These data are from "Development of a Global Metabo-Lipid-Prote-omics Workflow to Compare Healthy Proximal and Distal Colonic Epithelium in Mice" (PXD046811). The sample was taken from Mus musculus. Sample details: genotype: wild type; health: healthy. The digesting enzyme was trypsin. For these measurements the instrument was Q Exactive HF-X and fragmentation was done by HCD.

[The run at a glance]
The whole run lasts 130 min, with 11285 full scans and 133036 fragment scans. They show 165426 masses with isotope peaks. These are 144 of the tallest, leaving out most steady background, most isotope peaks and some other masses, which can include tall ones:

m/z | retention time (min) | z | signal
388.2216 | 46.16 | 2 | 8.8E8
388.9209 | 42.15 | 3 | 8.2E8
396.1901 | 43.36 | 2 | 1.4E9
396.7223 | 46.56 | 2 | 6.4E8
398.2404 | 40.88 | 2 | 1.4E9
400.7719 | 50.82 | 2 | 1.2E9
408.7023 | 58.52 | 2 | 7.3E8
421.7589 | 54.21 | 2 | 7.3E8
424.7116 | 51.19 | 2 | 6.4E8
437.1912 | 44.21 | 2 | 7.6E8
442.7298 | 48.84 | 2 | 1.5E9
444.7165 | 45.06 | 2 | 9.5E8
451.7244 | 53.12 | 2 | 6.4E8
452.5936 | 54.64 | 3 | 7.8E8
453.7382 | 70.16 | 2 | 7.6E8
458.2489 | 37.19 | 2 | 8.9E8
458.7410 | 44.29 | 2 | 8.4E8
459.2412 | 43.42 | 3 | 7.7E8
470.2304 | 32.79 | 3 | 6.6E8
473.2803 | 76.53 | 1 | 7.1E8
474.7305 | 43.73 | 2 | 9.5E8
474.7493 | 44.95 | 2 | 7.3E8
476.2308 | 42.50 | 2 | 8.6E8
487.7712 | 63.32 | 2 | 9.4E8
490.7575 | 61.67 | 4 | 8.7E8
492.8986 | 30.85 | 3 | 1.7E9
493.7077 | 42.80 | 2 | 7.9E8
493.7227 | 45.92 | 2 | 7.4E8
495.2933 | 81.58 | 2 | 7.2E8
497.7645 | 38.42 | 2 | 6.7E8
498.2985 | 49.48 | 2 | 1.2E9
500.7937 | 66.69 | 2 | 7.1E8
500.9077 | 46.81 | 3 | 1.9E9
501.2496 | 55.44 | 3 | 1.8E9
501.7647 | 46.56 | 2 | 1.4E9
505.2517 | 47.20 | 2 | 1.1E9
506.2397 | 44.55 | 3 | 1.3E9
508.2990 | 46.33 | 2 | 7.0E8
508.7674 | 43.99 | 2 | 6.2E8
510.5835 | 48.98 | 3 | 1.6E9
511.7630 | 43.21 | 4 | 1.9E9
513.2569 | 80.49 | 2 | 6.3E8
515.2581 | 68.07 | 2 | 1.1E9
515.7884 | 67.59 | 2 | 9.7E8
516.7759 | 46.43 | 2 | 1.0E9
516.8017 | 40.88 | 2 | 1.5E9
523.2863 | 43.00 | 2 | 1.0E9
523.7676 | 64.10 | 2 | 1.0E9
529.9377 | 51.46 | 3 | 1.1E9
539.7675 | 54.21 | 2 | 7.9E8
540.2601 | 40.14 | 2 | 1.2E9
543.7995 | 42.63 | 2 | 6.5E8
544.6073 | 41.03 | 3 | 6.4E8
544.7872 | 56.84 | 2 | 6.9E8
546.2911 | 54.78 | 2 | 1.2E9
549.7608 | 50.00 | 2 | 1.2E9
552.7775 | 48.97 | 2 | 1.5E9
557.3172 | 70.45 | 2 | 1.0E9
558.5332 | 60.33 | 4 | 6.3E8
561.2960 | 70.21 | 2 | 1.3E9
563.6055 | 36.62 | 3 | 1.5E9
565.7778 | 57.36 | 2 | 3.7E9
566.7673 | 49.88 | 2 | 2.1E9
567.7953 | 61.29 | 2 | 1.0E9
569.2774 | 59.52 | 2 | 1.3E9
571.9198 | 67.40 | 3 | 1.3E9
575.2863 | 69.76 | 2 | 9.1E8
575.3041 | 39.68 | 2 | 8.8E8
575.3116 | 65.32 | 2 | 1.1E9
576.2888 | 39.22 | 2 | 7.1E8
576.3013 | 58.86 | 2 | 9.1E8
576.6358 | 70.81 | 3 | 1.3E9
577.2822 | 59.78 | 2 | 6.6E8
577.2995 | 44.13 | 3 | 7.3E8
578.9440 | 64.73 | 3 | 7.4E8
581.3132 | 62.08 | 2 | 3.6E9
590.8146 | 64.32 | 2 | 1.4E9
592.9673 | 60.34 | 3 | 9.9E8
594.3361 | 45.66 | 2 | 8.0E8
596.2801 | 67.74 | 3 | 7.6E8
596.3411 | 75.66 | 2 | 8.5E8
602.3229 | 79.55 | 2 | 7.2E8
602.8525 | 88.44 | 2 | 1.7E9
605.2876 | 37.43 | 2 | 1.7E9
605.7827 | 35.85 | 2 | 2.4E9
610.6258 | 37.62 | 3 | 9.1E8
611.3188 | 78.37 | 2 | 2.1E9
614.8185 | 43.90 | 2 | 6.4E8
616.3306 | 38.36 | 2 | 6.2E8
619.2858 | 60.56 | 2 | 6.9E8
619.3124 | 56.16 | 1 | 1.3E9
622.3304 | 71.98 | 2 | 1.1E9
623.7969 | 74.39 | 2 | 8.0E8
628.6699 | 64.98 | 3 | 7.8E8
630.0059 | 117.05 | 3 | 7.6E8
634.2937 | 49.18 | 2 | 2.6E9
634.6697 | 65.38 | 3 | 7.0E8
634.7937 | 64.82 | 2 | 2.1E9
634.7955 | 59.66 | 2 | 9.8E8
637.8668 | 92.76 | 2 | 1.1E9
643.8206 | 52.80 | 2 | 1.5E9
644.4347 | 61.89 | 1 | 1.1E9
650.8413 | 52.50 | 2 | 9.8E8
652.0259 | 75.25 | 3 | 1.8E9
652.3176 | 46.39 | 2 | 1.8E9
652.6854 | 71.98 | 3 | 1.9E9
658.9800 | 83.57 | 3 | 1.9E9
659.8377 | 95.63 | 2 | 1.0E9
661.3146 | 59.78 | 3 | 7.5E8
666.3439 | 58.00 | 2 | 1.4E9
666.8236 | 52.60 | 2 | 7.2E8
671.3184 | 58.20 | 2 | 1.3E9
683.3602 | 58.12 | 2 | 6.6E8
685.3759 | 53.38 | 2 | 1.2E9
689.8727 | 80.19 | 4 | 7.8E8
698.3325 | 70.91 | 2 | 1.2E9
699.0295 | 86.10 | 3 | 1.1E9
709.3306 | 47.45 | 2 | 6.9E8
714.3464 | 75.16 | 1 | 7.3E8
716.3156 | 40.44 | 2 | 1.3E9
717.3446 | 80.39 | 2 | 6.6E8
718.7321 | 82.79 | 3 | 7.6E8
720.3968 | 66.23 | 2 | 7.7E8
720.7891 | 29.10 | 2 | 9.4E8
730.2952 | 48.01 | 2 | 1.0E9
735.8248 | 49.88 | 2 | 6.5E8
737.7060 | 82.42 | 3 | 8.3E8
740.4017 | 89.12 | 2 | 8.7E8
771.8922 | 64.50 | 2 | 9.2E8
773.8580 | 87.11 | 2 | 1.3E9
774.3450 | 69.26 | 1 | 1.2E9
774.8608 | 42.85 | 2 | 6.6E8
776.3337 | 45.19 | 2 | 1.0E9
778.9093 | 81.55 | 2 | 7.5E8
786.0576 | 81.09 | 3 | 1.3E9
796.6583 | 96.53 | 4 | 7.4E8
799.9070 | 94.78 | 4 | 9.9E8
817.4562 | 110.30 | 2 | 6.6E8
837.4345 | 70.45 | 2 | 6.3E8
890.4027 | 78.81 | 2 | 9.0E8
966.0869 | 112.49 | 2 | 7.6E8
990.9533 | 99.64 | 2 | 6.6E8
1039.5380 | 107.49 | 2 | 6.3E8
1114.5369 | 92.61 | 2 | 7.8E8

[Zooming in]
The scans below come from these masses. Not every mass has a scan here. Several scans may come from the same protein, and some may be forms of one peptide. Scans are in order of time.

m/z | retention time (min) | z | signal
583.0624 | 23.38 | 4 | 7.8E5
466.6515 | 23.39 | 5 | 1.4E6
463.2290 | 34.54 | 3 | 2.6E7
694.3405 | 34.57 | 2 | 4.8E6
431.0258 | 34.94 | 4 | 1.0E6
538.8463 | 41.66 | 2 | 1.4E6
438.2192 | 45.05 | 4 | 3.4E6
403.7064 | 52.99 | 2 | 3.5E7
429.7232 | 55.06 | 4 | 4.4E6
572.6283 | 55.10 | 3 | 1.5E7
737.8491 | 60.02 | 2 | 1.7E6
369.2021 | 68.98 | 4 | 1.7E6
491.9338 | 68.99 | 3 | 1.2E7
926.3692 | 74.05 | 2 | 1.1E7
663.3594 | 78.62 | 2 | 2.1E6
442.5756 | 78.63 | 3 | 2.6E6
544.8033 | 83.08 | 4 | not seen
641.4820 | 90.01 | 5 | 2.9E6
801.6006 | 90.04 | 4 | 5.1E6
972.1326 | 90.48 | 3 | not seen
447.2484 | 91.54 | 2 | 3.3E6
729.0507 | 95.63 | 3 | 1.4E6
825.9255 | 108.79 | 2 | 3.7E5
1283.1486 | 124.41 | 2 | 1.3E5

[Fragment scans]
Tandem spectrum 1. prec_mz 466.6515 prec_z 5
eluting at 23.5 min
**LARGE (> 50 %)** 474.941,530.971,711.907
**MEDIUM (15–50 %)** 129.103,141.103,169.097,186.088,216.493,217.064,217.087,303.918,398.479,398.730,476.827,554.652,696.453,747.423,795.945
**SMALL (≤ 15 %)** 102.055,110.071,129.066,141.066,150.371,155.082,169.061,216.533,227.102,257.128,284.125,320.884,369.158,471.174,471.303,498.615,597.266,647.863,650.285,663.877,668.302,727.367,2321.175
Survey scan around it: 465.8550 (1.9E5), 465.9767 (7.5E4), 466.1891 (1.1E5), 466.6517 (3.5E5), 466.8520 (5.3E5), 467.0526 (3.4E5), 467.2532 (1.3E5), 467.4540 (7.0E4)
Ions assigned:
* 711.907 = y12(2+)
* 530.971 = y14(3+)
* 474.941 = y12(3+)
* 169.097 = int AP
* 141.103 = int AP-CO
* 554.652 = y15(3+)
* 129.103 = y1-H2O
* 476.827 = y8(2+)
* 186.088 = b2
* 696.453 = y6
* 747.423 = y13(2+)
* 795.945 = y14(2+)
* 471.303 = y4
* 169.061 = b2-NH3
* 597.266 = b7
* 668.302 = b8
* 650.285 = b8-H2O
* 498.615 = y13(3+)
* 227.102 = int PE
* 471.174 = int PEED
* 129.066 = int AG
* 155.082 = int GP
* 727.367 = int PEEDKK
* 284.125 = int GPE
* 257.128 = b3
* 102.055 = immonium E
Peptide matches:
#1 GQAGPEGAAPAPEEDKKPKPARK 90%
From: Hypoxia up-regulated protein 1 (Hyou1, Q9JKR6)

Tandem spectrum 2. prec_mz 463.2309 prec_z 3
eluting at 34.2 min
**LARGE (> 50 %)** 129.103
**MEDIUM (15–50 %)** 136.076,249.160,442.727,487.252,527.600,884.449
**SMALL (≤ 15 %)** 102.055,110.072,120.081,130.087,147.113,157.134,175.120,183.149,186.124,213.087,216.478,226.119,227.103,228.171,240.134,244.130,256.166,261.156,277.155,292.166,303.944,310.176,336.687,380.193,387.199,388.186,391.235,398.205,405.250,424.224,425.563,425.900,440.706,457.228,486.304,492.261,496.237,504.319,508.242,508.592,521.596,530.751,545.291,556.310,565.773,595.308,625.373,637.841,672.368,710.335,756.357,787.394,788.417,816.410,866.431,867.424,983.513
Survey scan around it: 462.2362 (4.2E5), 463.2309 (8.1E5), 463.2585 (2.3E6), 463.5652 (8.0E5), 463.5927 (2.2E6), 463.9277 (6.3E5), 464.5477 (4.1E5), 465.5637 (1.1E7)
Ions assigned:
* 129.103 = y1-H2O
* 136.076 = immonium Y
* 310.176 = y2
* 147.113 = y1
* 292.166 = y2-H2O
* 130.087 = y1-NH3
* 240.134 = b2-H2O
* 496.237 = y4
* 102.055 = a1
* 530.751 = b9-H2O(2+)
* 457.228 = precursor-H2O(3+)
* 710.335 = y6
* 565.773 = y9(2+)
* 388.186 = b6-H2O(2+)
* 595.308 = y5
Peptide matches:
#1 EKYEKDVADYK 99%
From: High mobility group protein B3 (Hmgb3, O54879)
Apparently also in the isolation window: LYKVPDGKPENK (3+), giving y2 261.156, b2 277.155, b3 405.250, y4 487.252, b4 504.319, y6 672.368, y7 787.394, y8 884.449, y9 983.513

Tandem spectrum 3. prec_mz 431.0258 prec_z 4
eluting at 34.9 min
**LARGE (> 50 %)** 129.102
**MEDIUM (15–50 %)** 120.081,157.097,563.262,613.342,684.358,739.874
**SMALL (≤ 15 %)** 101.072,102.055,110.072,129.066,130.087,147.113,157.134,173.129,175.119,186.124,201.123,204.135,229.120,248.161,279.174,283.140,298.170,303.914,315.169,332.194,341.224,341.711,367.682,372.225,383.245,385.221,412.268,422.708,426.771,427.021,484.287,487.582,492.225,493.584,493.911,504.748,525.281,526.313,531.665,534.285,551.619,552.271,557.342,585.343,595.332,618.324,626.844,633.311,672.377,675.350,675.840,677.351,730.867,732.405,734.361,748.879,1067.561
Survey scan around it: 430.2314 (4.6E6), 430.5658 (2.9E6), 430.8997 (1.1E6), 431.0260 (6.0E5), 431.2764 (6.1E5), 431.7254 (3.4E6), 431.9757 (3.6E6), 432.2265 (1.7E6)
Ions assigned:
* 129.102 = y1-H2O
* 372.225 = y4
* 147.113 = y1
* 186.124 = y2-H2O
* 426.771 = precursor-NH3(4+)
* 204.135 = y2
* 531.665 = y15(3+)
* 130.087 = y1-NH3
* 427.021 = precursor-NH3(4+) M+1
* 672.377 = y7
* 279.174 = y6(2+)
* 557.342 = y6
Peptide matches:
#1 KLTRPLVLKN[+0.9840]GKPAGK 80%
From: Copine-3 (Cpne3, Q8BT60), if the peptide is right

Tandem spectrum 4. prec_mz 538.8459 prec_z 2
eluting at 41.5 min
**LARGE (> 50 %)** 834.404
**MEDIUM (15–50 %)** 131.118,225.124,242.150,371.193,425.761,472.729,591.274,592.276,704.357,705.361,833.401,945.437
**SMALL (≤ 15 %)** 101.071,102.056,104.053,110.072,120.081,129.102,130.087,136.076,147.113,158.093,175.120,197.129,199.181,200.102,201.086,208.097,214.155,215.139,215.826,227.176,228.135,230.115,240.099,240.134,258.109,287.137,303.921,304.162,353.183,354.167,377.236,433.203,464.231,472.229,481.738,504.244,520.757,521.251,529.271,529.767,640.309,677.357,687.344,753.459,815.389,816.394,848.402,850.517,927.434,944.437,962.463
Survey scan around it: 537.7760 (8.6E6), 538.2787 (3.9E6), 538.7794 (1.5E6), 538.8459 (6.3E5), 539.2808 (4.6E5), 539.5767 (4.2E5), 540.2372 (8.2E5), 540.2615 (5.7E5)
Ions assigned: nothing assigned
Peptide matches: not identified

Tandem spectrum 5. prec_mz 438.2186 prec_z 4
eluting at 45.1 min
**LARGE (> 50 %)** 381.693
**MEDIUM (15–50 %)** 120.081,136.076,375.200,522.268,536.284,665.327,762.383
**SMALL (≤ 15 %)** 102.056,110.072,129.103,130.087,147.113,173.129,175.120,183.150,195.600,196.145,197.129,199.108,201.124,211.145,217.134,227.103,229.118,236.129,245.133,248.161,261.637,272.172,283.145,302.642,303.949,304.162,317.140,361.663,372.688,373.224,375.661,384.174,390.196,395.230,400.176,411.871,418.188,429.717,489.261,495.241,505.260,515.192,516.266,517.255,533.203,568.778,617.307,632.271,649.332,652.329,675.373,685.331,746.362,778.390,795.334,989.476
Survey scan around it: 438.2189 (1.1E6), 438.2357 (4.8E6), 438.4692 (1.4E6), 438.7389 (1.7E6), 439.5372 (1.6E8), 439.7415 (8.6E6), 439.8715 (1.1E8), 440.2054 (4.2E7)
Ions assigned:
* 120.081 = immonium F
* 617.307 = y5
* 418.188 = b3
* 175.120 = y1
* 517.255 = b4
* 411.871 = y10(3+)
* 568.778 = y9(2+)
* 746.362 = y6
* 110.072 = immonium H
* 489.261 = a4
* 102.056 = immonium E
* 989.476 = y8
* 516.266 = y4
* 400.176 = b3-H2O
* 317.140 = b2
* 390.196 = a3
* 495.241 = y8(2+)
Peptide matches:
#1 RC[+57.0215]TVPFDKETGFHR 99%
From: SRA stem-loop-interacting RNA-binding protein, mitochondrial (Slirp, Q9D8T7)

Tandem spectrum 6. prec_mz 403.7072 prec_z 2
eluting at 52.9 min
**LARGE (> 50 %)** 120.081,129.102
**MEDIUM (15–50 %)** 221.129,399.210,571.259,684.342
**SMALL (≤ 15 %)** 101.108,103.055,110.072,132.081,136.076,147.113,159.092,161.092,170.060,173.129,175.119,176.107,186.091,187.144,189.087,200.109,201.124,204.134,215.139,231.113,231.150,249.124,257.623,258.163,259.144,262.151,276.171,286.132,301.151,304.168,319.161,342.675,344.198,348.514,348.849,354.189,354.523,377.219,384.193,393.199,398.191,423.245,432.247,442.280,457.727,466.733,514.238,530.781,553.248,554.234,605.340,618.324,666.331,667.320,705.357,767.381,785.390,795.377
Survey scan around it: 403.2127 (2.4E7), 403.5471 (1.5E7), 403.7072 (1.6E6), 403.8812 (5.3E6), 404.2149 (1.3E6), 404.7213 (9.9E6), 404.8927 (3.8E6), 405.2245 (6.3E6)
Ions assigned:
* 129.102 = y1-H2O
* 159.092 = immonium W
* 161.092 = a2
* 618.324 = y5
* 204.134 = y2
* 319.161 = y3
* 432.247 = y4
* 189.087 = b2
* 705.357 = y6
* 101.108 = immonium K
* 301.151 = y3-H2O
* 147.113 = y1
Peptide matches:
#1 TSWLDGK 90%
From: Peptidyl-prolyl cis-trans isomerase B (Ppib, P24369)
Apparently also in the isolation window: FKFTIGDHSR (3+), giving y1 175.119, y2 262.151, b2 276.171, y3 399.210, y4 514.238, y5 571.259, y6 684.342, y7 785.390

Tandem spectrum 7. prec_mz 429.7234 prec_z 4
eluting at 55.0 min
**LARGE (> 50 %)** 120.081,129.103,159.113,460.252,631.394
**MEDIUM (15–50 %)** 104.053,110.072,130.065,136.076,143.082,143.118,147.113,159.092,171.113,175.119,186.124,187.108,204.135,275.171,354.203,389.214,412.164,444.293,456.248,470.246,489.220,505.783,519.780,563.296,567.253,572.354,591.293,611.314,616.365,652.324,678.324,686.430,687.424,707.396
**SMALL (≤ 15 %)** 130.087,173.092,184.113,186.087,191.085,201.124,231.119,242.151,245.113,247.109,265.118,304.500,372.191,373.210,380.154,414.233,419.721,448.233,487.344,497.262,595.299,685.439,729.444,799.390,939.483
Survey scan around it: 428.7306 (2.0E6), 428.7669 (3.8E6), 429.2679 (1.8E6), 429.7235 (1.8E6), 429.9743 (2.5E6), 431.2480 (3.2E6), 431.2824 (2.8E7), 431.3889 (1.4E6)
Ions assigned:
* 129.103 = y1-H2O
* 460.252 = y5
* 110.072 = immonium H
* 104.053 = immonium M
* 470.246 = b8(2+)
* 136.076 = immonium Y
* 186.124 = y2-H2O
* 389.214 = y4
* 591.293 = y6
* 204.135 = y2
* 678.324 = y7
* 275.171 = y3
* 159.092 = immonium W
* 563.296 = b10(2+)
* 147.113 = y1
* 187.108 = y2-NH3
* 519.780 = b9(2+)
* 939.483 = b8
* 372.191 = y4-NH3
* 130.087 = y1-NH3
Peptide matches:
#1 LKHYGPGWVSMANAGK 99%
From: Peptidyl-prolyl cis-trans isomerase B (Ppib, P24369)
Apparently also in the isolation window: HVDHFGFIC[+57.0215]R (3+), giving y1 175.119, y3 448.233, b4 489.220, y4 595.299, y5 652.324, y6 799.390

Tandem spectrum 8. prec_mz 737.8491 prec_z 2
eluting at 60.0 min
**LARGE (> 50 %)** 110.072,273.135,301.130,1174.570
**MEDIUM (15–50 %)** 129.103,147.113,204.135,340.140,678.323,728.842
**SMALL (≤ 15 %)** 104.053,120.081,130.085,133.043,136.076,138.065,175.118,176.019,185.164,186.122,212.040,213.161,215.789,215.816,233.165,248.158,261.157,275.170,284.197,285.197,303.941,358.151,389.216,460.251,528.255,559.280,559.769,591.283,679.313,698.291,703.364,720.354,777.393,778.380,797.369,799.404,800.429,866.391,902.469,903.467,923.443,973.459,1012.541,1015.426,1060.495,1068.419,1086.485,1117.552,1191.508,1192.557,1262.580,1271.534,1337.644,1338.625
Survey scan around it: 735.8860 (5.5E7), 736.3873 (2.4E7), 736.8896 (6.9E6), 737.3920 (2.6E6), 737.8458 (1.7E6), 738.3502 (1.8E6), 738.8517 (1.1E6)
Relative to scan 7, the neutral mass is about 241.18 Da lighter. The peaks in common include scan 7's y1, y2, y3, y4, y5, y6 and y7.
Ions assigned:
* 301.130 = b2
* 110.072 = immonium H
* 273.135 = a2
* 1174.570 = y12
* 129.103 = y1-H2O
* 204.135 = y2
* 678.323 = y7
* 340.140 = b3-H2O
* 147.113 = y1
* 728.842 = precursor-H2O(2+)
* 275.170 = y3
* 1117.552 = y11
* 136.076 = immonium Y
* 358.151 = b3
* 777.393 = y8
* 1337.644 = y13
* 389.216 = y4
* 559.280 = y11(2+)
* 460.251 = y5
* 1086.485 = b10
* 797.369 = b7
* 130.085 = y1-NH3
* 591.283 = y6
* 186.122 = y2-H2O
* 866.391 = b8-H2O
* 104.053 = immonium M
Peptide matches:
#1 HYGPGWVSMANAGK 99%
From: Peptidyl-prolyl cis-trans isomerase B (Ppib, P24369)

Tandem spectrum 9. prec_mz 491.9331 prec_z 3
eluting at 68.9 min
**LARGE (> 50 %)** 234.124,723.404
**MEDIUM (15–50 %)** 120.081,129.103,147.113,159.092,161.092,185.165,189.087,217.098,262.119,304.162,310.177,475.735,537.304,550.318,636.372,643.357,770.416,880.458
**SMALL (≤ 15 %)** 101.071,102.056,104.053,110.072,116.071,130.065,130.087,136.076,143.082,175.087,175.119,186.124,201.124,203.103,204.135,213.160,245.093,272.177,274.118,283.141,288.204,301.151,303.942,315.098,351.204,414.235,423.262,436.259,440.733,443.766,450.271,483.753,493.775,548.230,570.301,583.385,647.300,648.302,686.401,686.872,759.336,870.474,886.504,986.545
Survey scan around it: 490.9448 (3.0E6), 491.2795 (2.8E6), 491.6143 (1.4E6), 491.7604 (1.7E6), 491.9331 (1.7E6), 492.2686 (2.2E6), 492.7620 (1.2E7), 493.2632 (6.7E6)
Compared with scan 6, the neutral mass is about 667.38 Da heavier. Recurring here: scan 6's b2, y1 and y2. Moved by the same mass: that scan's y3 to 986.545 (y9 here).
Ions assigned:
* 120.081 = immonium F
* 129.103 = y1-H2O
* 159.092 = immonium W
* 161.092 = a2
* 550.318 = y10(2+)
* 147.113 = y1
* 643.357 = y11(2+)
* 189.087 = b2
* 301.151 = int DGK
* 493.775 = y9(2+)
* 436.259 = y8(2+)
* 351.204 = y3
* 414.235 = int LDGK
* 130.087 = y1-NH3
* 686.872 = y12(2+)
* 204.135 = y2
* 686.401 = y6
* 110.072 = immonium H
* 986.545 = y9
* 450.271 = y4
* 186.124 = y2-H2O
Peptide matches:
#1 TSWLDGKHVVFGK 99%
From: Peptidyl-prolyl cis-trans isomerase B (Ppib, P24369)
Apparently also in the isolation window: NFSVNLYK (2+), giving b2 262.119, y2 310.177, y3 423.262, y4 537.304, y5 636.372, y6 723.404, y7 870.474

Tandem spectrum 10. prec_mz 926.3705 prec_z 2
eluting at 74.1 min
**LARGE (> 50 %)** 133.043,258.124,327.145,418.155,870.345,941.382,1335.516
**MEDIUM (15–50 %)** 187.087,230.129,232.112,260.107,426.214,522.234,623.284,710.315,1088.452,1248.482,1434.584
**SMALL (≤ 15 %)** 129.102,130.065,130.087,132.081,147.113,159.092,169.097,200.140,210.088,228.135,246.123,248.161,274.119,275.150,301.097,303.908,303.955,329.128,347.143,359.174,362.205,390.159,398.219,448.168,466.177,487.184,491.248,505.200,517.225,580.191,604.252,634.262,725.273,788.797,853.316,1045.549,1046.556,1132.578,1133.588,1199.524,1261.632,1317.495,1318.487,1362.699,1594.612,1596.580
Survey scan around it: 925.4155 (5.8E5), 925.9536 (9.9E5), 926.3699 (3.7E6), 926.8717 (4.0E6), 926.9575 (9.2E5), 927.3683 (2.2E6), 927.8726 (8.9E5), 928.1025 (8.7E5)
Ions assigned:
* 1335.516 = y11
* 418.155 = b3
* 258.124 = b2
* 133.043 = immonium C(cam)
* 941.382 = y8
* 870.345 = y7
* 1248.482 = y10
* 232.112 = int C[+57.0215]V-CO
* 1088.452 = y9
* 710.315 = y6
* 1434.584 = y12
* 230.129 = a2
* 260.107 = int C[+57.0215]V
* 522.234 = y4
* 623.284 = y5
* 362.205 = y3
* 1594.612 = y13
* 147.113 = y1
* 248.161 = y2
* 517.225 = b4
* 159.092 = immonium W
* 390.159 = a3
* 1318.487 = y11-NH3
* 1317.495 = y11-H2O
* 130.087 = y1-NH3
* 604.252 = b5
* 129.102 = y1-H2O
* 853.316 = y7-NH3
* 466.177 = int SC[+57.0215]FA
Peptide matches:
#1 AWC[+57.0215]VSC[+57.0215]FAC[+57.0215]STC[+57.0215]NTK 99%
From: LIM and senescent cell antigen-like-containing domain protein 1 (Lims1, Q99JW4)

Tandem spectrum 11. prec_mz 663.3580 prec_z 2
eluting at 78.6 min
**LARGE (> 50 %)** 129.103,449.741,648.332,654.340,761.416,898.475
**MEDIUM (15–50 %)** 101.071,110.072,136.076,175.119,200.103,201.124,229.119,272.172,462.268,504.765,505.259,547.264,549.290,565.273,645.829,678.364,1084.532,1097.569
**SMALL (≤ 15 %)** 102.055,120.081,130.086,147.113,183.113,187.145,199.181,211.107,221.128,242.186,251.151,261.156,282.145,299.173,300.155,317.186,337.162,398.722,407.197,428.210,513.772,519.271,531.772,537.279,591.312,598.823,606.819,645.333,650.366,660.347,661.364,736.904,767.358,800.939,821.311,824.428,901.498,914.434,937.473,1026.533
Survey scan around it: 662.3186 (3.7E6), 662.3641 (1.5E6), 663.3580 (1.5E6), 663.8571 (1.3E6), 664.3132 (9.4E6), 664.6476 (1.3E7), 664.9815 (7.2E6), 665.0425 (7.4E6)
Ions assigned:
* 129.103 = y1-H2O
* 136.076 = immonium Y
* 1084.532 = y9
* 120.081 = immonium F
* 147.113 = y1
* 261.156 = y2
* 242.186 = b2
* 937.473 = y8
* 767.358 = y6
* 606.819 = y10(2+)
* 130.086 = y1-NH3
Peptide matches:
#1 LKFGIYDIDNK 90%
From: Copine-3 (Cpne3, Q8BT60)

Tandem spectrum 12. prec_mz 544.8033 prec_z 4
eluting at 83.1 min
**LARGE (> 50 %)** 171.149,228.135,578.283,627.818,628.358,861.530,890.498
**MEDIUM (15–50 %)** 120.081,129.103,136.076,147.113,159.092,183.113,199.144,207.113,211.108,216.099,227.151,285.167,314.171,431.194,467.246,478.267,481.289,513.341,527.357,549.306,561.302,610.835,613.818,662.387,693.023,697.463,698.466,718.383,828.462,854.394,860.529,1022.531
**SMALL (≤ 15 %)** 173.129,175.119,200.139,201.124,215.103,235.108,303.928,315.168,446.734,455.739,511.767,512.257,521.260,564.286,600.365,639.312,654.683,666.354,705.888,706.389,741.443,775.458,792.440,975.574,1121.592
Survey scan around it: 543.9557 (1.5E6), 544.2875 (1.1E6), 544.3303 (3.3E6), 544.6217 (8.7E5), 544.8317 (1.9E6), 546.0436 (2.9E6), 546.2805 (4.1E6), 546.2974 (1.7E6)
Ions assigned:
* 628.358 = b5
* 120.081 = immonium F
* 718.383 = y12(2+)
* 481.289 = b4
* 285.167 = b2
* 610.835 = y10(2+)
* 561.302 = y9(2+)
* 1022.531 = y8
* 666.354 = y11-NH3(2+)
* 1121.592 = y9
* 511.767 = y8(2+)
* 315.168 = int SQV
* 175.119 = y1
* 600.365 = a5
* 792.440 = y6
* 741.443 = b6
Peptide matches:
#1 RQPVFISQVVTEKDFLNR 99%
From: Protein transport protein Sec31A (Sec31a, Q3UPL0)
Apparently also in the isolation window: VVDLLAPYAK (2+), giving y1 147.113, b2 199.144, b3 314.171, y4 478.267, y5 549.306, y6 662.387, y8 890.498

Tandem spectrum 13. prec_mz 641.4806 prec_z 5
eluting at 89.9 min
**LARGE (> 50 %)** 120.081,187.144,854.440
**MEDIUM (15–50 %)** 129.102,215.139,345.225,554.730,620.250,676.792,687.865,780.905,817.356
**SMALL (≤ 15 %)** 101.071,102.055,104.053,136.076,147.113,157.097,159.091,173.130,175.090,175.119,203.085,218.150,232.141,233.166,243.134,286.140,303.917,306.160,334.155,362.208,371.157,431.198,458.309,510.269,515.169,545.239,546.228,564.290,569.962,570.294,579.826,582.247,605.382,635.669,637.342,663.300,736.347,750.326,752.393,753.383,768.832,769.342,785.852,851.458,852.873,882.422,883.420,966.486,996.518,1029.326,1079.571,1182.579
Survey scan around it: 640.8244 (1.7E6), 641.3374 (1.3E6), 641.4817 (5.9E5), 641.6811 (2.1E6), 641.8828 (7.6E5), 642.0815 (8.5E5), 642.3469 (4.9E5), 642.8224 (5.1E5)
Ions assigned:
* 120.081 = immonium F
* 817.356 = y13(2+)
* 345.225 = y3
* 620.250 = b9(2+)
* 676.792 = b10(2+)
* 554.730 = b8(2+)
* 458.309 = y4
* 545.239 = y13(3+)
* 750.326 = b11(2+)
* 605.382 = y5
* 232.141 = y2
* 175.119 = y1
* 104.053 = immonium M
* 785.852 = b12(2+)
* 102.055 = immonium E
* 136.076 = immonium Y
* 852.873 = y14(2+)
* 101.071 = immonium Q
* 768.832 = y12(2+)
Peptide matches:
#1 KYC[+57.0215]EHDFQMLFAPC[+57.0215]C[+57.0215]HQC[+57.0215]GEFIIGR 90%
From: LIM and senescent cell antigen-like-containing domain protein 1 (Lims1, Q99JW4)

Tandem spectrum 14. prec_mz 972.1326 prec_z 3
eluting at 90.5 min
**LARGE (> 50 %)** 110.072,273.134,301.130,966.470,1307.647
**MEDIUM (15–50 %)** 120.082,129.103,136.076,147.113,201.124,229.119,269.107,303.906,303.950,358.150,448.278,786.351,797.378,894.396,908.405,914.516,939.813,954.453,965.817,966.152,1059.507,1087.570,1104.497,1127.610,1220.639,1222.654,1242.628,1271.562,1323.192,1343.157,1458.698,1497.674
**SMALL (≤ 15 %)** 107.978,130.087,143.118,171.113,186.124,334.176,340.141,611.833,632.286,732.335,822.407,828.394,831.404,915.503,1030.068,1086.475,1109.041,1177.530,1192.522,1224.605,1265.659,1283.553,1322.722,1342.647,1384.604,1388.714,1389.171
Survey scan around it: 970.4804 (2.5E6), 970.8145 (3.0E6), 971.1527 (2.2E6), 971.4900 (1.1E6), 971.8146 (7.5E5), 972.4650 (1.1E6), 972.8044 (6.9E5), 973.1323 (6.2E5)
Compared with scan 8, the neutral mass is about 1439.69 Da heavier. The peaks in common include that scan's b2, b3, b7, b10 and y1.
Ions assigned:
* 301.130 = b2
* 110.072 = immonium H
* 1307.647 = y25(2+)
* 966.470 = precursor-NH3(3+)
* 273.134 = a2
* 129.103 = y1-H2O
* 201.124 = int TV
* 120.082 = immonium F
* 136.076 = immonium Y
* 786.351 = b15(2+)
* 1127.610 = y10
* 448.278 = y4
* 147.113 = y1
* 797.378 = b7
* 1059.507 = y20(2+)
* 894.396 = b17(2+)
* 1242.628 = y11
* 1271.562 = b12
* 1458.698 = y13
* 358.150 = b3
* 1389.171 = y26(2+)
* 822.407 = y15(2+)
* 1177.530 = b22(2+)
* 130.087 = y1-NH3
* 1109.041 = y21(2+)
* 1086.475 = b10
* 1224.605 = y11-H2O
* 340.141 = b3-H2O
* 186.124 = int GK
Peptide matches:
#1 HYGPGWVSMANAGKDTN[+0.9840]GSQFFITTVK 98%
From: Peptidyl-prolyl cis-trans isomerase B (Ppib, P24369)

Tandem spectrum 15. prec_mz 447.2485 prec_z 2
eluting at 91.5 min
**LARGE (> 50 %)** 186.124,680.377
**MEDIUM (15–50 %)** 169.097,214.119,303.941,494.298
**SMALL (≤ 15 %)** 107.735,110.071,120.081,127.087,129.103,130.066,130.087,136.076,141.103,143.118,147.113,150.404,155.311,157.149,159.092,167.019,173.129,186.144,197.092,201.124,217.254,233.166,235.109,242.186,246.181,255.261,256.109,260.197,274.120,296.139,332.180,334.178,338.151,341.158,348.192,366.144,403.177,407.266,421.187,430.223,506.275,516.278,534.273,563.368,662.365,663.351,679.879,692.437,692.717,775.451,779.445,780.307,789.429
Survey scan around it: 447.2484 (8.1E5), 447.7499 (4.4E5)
Ions assigned:
* 186.124 = a2
* 680.377 = y5
* 494.298 = y4
* 214.119 = b2
* 403.177 = int WSF-H2O
* 147.113 = y1
* 159.092 = immonium W
* 260.197 = y2
* 120.081 = immonium F
* 129.103 = y1-H2O
* 407.266 = y3
* 197.092 = b2-NH3
* 421.187 = int WSF
* 130.087 = y1-NH3
* 663.351 = y5-NH3
* 332.180 = y5-NH3(2+)
* 256.109 = int WS-H2O
* 662.365 = y5-H2O
* 235.109 = int SF
* 779.445 = y6
* 534.273 = int WSFL
* 274.120 = int WS
* 348.192 = int SFL
* 242.186 = y2-H2O
Peptide matches:
#1 NVWSFLK 99%
From: Protein transport protein Sec31A (Sec31a, Q3UPL0)

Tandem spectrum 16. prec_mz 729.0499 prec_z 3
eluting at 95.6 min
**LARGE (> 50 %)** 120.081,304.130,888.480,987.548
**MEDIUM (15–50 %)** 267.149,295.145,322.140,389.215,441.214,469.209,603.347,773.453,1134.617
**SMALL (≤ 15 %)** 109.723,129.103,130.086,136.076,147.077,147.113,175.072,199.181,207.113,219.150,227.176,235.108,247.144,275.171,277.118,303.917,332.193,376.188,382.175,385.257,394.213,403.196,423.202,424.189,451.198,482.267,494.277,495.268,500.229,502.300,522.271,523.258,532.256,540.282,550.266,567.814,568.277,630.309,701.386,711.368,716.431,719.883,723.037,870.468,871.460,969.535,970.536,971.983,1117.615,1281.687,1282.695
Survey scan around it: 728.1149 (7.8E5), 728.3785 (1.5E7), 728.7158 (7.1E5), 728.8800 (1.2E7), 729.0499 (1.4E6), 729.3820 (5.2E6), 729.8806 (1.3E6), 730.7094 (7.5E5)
Ions assigned:
* 120.081 = immonium F
* 502.300 = y8-H2O(2+)
* 129.103 = y1-H2O
* 147.113 = y1
* 971.983 = y16(2+)
* 130.086 = y1-NH3
* 723.037 = precursor-NH3(3+)
Peptide matches:
#1 KIEASQTEFEKNVWSFLK with an M+1 precursor 40%
#2 TILDWDYYIERLGSAIQK with an M+1 precursor 35%
The evidence is split between these peptides.
From: Protein transport protein Sec31A (Sec31a, Q3UPL0), if the peptide is right

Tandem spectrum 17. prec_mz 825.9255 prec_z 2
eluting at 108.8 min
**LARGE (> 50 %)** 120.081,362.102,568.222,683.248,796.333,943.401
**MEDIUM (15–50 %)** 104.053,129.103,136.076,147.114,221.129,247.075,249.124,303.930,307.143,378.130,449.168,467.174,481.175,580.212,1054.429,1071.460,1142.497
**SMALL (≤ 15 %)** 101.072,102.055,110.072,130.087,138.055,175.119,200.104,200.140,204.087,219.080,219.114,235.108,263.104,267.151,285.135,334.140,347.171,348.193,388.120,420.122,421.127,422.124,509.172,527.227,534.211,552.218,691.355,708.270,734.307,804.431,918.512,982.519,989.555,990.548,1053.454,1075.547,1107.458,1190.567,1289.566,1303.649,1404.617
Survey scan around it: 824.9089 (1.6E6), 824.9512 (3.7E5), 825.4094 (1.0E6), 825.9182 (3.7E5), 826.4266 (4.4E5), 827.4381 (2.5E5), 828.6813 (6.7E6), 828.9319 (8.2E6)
Ions assigned:
* 120.081 = immonium F
* 249.124 = b2
* 129.103 = y1-H2O
* 221.129 = a2
* 136.076 = immonium Y
* 147.114 = y1
* 101.072 = immonium Q
* 348.193 = b3
* 102.055 = immonium E
* 1190.567 = y9
* 1303.649 = y10
* 130.087 = y1-NH3
* 1075.547 = y8
Peptide matches:
#1 TFVIDYYFEVVQK 90%
From: Copine-3 (Cpne3, Q8BT60)

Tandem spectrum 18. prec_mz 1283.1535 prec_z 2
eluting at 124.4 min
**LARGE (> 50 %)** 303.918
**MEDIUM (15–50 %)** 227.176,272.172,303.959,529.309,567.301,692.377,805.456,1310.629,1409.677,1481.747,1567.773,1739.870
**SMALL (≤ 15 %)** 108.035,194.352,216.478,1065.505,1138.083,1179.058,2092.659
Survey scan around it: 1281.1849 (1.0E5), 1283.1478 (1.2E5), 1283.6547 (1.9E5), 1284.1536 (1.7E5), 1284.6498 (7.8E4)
Ions assigned:
* 272.172 = y2
* 1567.773 = y14
* 1310.629 = y11
* 529.309 = y5
* 1409.677 = y12
* 227.176 = b2
* 692.377 = y6
* 1739.870 = y16
* 805.456 = y7
Peptide matches:
#1 LLLNGWETASAVNMMELYSGLPR 90%
From: Leucine carboxyl methyltransferase 1 (Lcmt1, A2RTH5)

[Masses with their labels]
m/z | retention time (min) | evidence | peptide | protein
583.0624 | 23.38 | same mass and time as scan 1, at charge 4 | GQAGPEGAAPAPEEDKKPKPARK | Hyou1
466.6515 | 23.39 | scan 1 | GQAGPEGAAPAPEEDKKPKPARK | Hyou1
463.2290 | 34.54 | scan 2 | EKYEKDVADYK | Hmgb3
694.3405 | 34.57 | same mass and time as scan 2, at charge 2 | EKYEKDVADYK | Hmgb3
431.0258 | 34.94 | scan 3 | KLTRPLVLKN[+0.9840]GKPAGK (uncertain) | Cpne3, if the peptide is right
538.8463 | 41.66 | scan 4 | unknown | -
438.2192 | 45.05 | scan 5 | RC[+57.0215]TVPFDKETGFHR | Slirp
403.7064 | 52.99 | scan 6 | TSWLDGK | Ppib
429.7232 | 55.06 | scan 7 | LKHYGPGWVSMANAGK | Ppib
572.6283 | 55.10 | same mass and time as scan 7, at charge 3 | LKHYGPGWVSMANAGK | Ppib
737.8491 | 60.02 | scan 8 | HYGPGWVSMANAGK | Ppib
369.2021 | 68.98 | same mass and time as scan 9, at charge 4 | TSWLDGKHVVFGK | Ppib
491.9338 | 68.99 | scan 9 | TSWLDGKHVVFGK | Ppib
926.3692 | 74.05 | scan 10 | AWC[+57.0215]VSC[+57.0215]FAC[+57.0215]STC[+57.0215]NTK | Lims1
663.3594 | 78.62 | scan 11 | LKFGIYDIDNK | Cpne3
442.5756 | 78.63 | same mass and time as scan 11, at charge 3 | LKFGIYDIDNK | Cpne3
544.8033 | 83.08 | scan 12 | RQPVFISQVVTEKDFLNR | Sec31a
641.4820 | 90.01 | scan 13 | KYC[+57.0215]EHDFQMLFAPC[+57.0215]C[+57.0215]HQC[+57.0215]GEFIIGR | Lims1
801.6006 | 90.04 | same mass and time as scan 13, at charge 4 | KYC[+57.0215]EHDFQMLFAPC[+57.0215]C[+57.0215]HQC[+57.0215]GEFIIGR | Lims1
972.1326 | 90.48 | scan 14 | HYGPGWVSMANAGKDTN[+0.9840]GSQFFITTVK | Ppib
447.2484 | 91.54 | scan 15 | NVWSFLK | Sec31a
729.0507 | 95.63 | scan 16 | KIEASQTEFEKNVWSFLK with an M+1 precursor (only a guess) | Sec31a, if the peptide is right
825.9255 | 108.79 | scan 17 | TFVIDYYFEVVQK | Cpne3
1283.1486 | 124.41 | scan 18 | LLLNGWETASAVNMMELYSGLPR | Lcmt1

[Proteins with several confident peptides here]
- Scans 6, 7, 8, 9 and 14: 5 peptides of Peptidyl-prolyl cis-trans isomerase B (Ppib, P24369). These scans cover residues 130-171 of its 216 residues.
- Scans 10 and 13: 2 peptides of LIM and senescent cell antigen-like-containing domain protein 1 (Lims1, Q99JW4). These scans cover residues 57-81 and 270-284 of its 325 residues.
- Scans 11 and 17: 2 peptides of Copine-3 (Cpne3, Q8BT60). These scans cover residues 62-85 of its 533 residues. Scan 3 may belong here too.
- Scans 12 and 15: 2 peptides of Protein transport protein Sec31A (Sec31a, Q3UPL0). These scans cover residues 423-440 and 471-477 of its 1230 residues. Scan 16 may belong here too.